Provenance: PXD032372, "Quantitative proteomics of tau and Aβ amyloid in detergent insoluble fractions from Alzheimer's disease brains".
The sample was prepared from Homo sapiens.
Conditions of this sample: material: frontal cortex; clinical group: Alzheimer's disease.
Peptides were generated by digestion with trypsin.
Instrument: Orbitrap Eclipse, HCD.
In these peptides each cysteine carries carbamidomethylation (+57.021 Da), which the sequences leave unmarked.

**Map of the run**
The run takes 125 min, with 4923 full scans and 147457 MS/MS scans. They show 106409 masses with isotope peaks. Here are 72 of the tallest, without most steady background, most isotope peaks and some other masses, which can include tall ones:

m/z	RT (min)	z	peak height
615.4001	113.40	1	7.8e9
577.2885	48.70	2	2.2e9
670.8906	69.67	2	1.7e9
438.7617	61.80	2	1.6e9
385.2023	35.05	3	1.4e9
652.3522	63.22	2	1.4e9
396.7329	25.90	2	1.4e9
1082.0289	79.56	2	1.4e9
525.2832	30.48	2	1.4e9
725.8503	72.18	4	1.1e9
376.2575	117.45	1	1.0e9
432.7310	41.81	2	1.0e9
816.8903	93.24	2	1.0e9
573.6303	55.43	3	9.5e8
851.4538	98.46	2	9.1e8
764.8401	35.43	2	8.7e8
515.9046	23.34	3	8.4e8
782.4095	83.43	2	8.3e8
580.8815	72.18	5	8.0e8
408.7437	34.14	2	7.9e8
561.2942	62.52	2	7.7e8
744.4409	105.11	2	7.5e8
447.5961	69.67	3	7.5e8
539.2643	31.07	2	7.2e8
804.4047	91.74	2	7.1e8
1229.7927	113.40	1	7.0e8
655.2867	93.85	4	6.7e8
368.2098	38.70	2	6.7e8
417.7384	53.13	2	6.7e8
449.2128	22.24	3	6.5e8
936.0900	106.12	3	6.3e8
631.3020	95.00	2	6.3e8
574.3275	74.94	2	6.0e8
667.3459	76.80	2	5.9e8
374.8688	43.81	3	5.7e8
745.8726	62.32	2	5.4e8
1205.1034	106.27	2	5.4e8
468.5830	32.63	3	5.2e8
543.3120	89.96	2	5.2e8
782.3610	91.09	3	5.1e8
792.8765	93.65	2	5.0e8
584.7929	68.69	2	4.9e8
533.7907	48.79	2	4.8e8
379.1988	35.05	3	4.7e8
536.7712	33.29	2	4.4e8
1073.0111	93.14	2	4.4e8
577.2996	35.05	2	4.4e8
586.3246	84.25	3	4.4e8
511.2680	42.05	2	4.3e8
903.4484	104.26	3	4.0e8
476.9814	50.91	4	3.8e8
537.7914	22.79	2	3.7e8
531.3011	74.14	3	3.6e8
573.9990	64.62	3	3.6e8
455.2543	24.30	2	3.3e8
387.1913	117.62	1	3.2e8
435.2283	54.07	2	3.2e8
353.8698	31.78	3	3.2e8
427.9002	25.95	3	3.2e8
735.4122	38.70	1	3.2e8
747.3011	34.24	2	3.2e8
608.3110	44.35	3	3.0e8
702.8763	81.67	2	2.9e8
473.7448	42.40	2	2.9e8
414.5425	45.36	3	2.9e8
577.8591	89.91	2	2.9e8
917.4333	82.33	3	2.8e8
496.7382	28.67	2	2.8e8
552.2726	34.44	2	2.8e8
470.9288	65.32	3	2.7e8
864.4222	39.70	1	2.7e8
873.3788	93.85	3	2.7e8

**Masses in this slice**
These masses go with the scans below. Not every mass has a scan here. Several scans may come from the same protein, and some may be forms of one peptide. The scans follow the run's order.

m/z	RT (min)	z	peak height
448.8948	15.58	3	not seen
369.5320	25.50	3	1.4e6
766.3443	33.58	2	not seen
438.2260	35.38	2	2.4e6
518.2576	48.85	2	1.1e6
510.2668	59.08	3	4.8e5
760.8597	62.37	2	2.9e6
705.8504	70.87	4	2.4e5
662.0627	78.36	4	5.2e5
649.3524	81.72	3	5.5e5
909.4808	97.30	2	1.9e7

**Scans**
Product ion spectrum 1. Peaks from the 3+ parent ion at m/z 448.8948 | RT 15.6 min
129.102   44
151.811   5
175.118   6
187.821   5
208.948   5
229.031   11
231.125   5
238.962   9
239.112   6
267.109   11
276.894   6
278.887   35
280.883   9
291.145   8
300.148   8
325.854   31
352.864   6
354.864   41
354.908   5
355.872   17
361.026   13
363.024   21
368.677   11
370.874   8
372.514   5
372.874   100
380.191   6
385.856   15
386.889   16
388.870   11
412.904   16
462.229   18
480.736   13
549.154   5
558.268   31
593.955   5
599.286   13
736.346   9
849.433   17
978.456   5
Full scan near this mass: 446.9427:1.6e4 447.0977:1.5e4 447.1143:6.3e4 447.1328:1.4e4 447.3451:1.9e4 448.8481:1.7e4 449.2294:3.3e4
Assignment: TKHEIHHTGER
Estimated probability: 0.99
Peak annotations: 175.12 -> y1; 291.15 -> y5-H2O++; 300.15 -> y5++; 368.68 -> y6++; 372.51 -> y9+++; 380.19 -> internal HEI; 462.23 -> y4; 480.74 -> y8-H2O++; 558.27 -> y9++; 599.29 -> y5; 736.35 -> y6; 849.43 -> y7

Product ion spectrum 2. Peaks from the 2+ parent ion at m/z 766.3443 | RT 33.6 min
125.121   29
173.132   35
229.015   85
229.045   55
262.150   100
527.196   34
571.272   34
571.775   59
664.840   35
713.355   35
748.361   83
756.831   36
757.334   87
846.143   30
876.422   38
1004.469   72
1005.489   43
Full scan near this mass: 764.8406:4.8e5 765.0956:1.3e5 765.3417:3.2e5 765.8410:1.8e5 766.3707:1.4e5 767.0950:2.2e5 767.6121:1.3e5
Assignment: not identified

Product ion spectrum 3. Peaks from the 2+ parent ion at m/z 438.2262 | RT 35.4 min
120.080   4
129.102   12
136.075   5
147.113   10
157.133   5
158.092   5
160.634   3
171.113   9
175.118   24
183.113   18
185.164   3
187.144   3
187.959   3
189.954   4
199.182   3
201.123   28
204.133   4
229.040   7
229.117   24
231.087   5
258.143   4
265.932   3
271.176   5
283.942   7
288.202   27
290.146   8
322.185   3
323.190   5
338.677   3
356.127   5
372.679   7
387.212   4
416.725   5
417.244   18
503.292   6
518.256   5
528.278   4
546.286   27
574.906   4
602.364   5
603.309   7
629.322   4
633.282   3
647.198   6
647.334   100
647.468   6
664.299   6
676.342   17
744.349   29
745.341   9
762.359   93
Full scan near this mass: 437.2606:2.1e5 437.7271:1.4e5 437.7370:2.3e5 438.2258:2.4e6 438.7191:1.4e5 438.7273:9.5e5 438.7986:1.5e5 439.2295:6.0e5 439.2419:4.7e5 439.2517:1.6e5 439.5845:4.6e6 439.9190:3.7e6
Assignment: LDTEELR
Estimated probability: 0.99
Peak annotations: 158.09 -> y1-NH3; 175.12 -> y1; 201.12 -> a2; 229.12 -> b2; 271.18 -> y2-NH3; 288.20 -> y2; 372.68 -> y6-H2O++; 417.24 -> y3; 528.28 -> y4-H2O; 546.29 -> y4; 629.32 -> y5-H2O; 647.33 -> y5; 744.35 -> y6-H2O; 762.36 -> y6

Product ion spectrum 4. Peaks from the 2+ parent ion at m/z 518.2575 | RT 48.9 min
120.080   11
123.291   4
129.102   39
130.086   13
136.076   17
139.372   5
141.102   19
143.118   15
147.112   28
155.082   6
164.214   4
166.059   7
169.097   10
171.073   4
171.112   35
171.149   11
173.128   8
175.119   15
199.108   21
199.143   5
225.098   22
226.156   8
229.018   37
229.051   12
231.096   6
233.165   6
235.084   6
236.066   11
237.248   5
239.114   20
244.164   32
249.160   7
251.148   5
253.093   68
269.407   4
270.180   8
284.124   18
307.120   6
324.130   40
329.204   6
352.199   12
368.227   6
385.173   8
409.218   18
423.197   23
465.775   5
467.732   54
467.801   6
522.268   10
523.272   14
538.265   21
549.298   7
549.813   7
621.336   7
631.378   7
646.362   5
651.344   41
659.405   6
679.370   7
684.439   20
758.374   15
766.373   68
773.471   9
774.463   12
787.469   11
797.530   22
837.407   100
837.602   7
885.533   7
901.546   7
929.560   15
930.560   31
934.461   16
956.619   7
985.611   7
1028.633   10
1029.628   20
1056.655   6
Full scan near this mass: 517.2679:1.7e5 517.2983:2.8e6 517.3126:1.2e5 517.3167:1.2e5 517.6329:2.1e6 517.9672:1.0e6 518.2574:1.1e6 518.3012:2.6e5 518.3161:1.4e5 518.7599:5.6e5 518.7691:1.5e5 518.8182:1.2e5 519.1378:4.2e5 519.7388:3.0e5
Assignment: TPADLEFSR
Estimated probability: 0.99
Peak annotations: 120.08 -> Imm-F; 171.11 -> a2; 175.12 -> y1; 199.11 -> b2; 284.12 -> internal PAD; 385.17 -> b4; 409.22 -> y3; 467.73 -> y8++; 538.27 -> y4; 651.34 -> y5; 766.37 -> y6; 837.41 -> y7; 934.46 -> y8
Probably mixed in: DHAVVVGVYRPLPK/3 at m/z 517.30, with 147.11 -> y1; 244.16 -> y2; 253.09 -> b2; 324.13 -> b3; 423.20 -> b4; 522.27 -> b5; 621.34 -> b6; 773.47 -> y6; 929.56 -> y8

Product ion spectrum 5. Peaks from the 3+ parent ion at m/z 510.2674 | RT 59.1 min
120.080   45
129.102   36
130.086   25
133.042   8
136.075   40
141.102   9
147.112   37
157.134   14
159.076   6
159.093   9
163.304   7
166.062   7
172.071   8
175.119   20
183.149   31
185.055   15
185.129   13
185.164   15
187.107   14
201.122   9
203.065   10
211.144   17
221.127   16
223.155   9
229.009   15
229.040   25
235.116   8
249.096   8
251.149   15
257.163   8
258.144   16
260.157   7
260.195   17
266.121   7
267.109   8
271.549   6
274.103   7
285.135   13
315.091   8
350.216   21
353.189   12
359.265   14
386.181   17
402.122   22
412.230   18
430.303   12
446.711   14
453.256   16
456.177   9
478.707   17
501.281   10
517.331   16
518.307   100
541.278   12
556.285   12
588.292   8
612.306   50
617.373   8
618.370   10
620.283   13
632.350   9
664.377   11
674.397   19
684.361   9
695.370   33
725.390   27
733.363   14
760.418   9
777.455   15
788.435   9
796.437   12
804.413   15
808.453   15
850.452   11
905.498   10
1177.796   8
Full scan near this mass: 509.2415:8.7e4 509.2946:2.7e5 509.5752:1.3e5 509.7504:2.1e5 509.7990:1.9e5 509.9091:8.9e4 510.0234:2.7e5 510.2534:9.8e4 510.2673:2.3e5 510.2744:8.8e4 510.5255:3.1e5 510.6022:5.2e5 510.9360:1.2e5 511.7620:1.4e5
Assignment: TFHFSLALAEHQK
Estimated probability: 0.99
Peak annotations: 120.08 -> Imm-F; 129.10 -> y1-H2O; 130.09 -> y1-NH3; 147.11 -> y1; 221.13 -> a2; 258.14 -> y2-NH3; 386.18 -> b3; 412.23 -> y3; 541.28 -> y4; 612.31 -> y5; 620.28 -> b5; 725.39 -> y6; 733.36 -> b6; 796.44 -> y7; 804.41 -> b7
Probably mixed in: VIHLSNLPHSGYSDSAVLK/4 at m/z 510.02, with 260.20 -> y2; 350.22 -> b3; 359.27 -> y3; 430.30 -> y4; 517.33 -> y5; 664.38 -> b6; 777.46 -> b7

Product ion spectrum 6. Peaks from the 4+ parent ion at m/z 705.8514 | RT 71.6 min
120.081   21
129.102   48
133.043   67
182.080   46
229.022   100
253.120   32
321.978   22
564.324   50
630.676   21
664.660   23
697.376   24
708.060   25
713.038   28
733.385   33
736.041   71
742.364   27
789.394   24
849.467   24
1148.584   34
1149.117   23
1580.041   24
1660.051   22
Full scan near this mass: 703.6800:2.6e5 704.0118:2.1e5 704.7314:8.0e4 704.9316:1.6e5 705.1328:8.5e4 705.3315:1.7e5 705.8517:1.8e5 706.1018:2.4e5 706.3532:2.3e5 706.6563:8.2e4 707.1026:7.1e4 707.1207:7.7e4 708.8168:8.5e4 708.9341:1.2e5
Assignment: no confident match

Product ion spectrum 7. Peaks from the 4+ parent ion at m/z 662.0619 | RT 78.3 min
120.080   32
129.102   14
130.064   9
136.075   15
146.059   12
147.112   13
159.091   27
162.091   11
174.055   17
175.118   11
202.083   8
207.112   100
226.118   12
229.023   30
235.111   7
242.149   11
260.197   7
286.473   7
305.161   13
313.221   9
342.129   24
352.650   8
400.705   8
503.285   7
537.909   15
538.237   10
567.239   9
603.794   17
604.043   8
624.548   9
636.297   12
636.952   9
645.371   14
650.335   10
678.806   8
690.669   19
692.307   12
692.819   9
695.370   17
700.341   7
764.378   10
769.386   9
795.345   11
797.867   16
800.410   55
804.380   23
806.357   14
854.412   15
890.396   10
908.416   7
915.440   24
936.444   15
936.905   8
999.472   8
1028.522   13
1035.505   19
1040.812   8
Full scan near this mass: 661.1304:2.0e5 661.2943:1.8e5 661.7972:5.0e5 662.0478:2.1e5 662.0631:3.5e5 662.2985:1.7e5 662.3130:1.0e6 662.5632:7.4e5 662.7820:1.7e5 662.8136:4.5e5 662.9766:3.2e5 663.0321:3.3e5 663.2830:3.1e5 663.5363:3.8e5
Assignment: SFPEDPQHLGEWGHLDPAEENLK
Estimated probability: 0.90
Peak annotations: 120.08 -> Imm-F; 129.10 -> y1-H2O; 147.11 -> y1; 159.09 -> Imm-W; 207.11 -> a2; 226.12 -> internal PQ; 235.11 -> b2; 260.20 -> y2; 342.13 -> internal PED; 400.71 -> y7++; 503.29 -> y4; 567.24 -> internal PEDPQ; 690.67 -> y18+++; 797.87 -> y14++; 800.41 -> y7; 804.38 -> y21+++; 854.41 -> y15++; 915.44 -> y8; 1028.52 -> y9; 1035.51 -> y18++

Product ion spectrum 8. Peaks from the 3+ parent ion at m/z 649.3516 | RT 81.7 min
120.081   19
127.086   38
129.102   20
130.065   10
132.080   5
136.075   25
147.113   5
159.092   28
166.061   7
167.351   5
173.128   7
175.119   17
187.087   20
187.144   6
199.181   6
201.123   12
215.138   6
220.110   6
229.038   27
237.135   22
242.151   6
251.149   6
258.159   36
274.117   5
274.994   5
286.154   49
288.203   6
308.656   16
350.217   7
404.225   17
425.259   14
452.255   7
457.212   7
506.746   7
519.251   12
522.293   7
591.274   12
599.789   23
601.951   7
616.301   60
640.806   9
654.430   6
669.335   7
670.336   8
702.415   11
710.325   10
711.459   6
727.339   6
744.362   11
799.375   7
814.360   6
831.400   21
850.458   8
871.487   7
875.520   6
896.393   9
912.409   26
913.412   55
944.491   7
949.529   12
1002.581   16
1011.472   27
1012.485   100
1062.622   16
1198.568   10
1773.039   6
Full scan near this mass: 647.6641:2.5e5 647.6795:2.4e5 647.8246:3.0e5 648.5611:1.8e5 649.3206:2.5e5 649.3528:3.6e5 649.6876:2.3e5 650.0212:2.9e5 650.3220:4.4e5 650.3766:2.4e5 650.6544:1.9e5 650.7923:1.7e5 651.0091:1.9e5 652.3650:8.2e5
Assignment: KLLLWGYQLSQPDAASR
Estimated probability: 0.99
Peak annotations: 136.08 -> Imm-Y; 159.09 -> Imm-W; 175.12 -> y1; 308.66 -> y6++; 404.23 -> y4; 519.25 -> y5; 616.30 -> y6; 654.43 -> b5; 711.46 -> b6; 727.34 -> y7-NH3; 744.36 -> y7; 814.36 -> y8-NH3; 831.40 -> y8; 944.49 -> y9; 1002.58 -> b8

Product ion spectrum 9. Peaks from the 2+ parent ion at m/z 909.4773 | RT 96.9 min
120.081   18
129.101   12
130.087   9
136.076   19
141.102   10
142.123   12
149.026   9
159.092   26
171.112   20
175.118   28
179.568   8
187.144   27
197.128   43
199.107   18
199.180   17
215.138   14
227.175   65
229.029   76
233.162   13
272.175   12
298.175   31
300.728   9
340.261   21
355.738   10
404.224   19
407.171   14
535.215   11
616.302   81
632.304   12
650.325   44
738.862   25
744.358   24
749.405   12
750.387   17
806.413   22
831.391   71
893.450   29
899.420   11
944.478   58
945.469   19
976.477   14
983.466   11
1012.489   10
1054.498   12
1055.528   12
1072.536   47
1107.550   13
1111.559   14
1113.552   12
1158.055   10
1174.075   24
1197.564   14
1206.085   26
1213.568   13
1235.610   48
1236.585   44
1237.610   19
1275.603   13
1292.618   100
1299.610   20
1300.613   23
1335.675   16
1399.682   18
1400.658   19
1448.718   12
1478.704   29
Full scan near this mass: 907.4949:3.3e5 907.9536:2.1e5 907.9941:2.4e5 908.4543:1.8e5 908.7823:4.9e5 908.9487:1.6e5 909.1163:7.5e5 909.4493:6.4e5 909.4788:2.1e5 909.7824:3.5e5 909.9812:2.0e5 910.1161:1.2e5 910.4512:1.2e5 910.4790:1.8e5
Compared with scan 8, the neutral mass is about 128.09 Da lighter. Shared peaks include that scan's y1, y4, y6, y7, y8 and y9.
Assignment: LLLWGYQLSQPDAASR
Estimated probability: 0.99
Peak annotations: 136.08 -> Imm-Y; 159.09 -> Imm-W; 175.12 -> y1; 199.18 -> a2; 227.18 -> b2; 340.26 -> b3; 404.22 -> y4; 407.17 -> internal WGY; 616.30 -> y6; 744.36 -> y7; 831.39 -> y8; 944.48 -> y9; 1072.54 -> y10; 1235.61 -> y11; 1275.60 -> y12-NH3; 1292.62 -> y12; 1478.70 -> y13

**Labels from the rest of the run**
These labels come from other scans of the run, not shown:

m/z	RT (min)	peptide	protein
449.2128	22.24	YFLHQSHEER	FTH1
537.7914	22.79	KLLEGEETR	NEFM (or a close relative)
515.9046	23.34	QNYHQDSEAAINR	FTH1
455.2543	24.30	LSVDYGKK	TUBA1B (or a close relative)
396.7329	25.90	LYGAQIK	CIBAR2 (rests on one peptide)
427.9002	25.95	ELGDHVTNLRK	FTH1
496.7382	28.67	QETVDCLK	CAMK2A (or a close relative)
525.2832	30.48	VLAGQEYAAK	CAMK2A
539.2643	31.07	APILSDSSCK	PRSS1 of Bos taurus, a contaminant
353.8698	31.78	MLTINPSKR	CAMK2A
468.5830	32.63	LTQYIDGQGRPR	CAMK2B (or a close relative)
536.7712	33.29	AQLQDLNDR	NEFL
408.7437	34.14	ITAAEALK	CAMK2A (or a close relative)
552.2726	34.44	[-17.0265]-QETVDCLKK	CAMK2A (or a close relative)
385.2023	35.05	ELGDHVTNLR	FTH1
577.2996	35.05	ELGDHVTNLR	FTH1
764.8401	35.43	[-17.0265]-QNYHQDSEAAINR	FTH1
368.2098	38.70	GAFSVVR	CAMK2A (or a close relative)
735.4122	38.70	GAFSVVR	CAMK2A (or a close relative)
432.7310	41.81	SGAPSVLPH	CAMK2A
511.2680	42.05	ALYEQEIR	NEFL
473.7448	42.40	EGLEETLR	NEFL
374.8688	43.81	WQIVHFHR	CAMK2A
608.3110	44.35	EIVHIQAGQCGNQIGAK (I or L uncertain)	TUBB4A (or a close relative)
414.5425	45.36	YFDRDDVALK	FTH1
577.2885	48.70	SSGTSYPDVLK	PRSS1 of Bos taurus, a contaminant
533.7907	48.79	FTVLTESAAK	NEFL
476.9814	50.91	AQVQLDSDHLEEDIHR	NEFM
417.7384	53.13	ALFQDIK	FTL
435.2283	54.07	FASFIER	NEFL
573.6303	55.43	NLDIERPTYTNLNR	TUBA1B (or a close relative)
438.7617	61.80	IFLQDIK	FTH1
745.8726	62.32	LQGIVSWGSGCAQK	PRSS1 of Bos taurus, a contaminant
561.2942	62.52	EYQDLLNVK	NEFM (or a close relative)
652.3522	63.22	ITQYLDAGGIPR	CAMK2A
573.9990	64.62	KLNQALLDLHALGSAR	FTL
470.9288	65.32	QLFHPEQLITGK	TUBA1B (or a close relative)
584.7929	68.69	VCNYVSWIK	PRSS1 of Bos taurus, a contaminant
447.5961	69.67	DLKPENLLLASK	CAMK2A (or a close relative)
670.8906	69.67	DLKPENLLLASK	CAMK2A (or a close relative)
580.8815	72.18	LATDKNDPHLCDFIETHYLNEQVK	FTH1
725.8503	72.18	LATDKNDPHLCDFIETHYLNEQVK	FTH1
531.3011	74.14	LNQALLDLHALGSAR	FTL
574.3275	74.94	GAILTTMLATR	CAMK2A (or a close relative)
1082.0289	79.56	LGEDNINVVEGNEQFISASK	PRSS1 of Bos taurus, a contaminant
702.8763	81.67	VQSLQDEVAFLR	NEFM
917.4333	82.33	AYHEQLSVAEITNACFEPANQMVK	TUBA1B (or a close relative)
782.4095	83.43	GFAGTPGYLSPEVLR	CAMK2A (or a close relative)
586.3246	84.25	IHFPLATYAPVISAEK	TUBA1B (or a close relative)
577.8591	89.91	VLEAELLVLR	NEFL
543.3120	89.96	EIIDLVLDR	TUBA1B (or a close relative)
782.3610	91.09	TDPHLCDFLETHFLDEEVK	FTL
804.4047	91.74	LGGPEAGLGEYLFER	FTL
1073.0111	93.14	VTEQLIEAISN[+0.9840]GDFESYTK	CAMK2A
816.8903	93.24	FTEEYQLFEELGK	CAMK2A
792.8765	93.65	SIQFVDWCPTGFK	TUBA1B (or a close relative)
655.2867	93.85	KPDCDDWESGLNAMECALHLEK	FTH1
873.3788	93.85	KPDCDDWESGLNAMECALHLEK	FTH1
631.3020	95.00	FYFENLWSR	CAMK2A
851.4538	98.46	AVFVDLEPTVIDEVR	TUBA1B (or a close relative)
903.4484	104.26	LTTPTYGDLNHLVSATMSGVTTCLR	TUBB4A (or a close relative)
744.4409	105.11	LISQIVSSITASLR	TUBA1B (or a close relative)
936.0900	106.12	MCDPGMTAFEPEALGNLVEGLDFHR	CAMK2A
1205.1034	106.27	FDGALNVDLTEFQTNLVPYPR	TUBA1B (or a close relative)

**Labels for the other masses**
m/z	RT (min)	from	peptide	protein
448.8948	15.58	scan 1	TKHEIHHTGER	ZBTB33
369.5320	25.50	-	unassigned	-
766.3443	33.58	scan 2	unassigned	-
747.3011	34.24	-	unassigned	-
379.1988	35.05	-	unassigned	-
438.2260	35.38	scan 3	LDTEELR	ZSCAN18
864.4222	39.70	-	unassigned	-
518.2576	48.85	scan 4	TPADLEFSR	ZSCAN18
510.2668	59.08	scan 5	TFHFSLALAEHQK	ZSCAN18
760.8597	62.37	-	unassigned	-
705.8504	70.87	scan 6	unassigned	-
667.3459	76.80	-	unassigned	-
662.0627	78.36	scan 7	SFPEDPQHLGEWGHLDPAEENLK	ZSCAN18
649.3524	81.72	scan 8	KLLLWGYQLSQPDAASR	ZSCAN18
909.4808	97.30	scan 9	LLLWGYQLSQPDAASR	ZSCAN18
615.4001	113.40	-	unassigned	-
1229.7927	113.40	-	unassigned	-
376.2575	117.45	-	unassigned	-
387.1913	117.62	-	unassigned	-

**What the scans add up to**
- Scans 3, 4, 5, 7, 8 and 9: 6 peptides of Zinc finger and SCAN domain-containing protein 18 (ZSCAN18, Q8TBC5). These scans cover residues 41-49, 218-240, 244-267 and 449-461 of its 510 residues.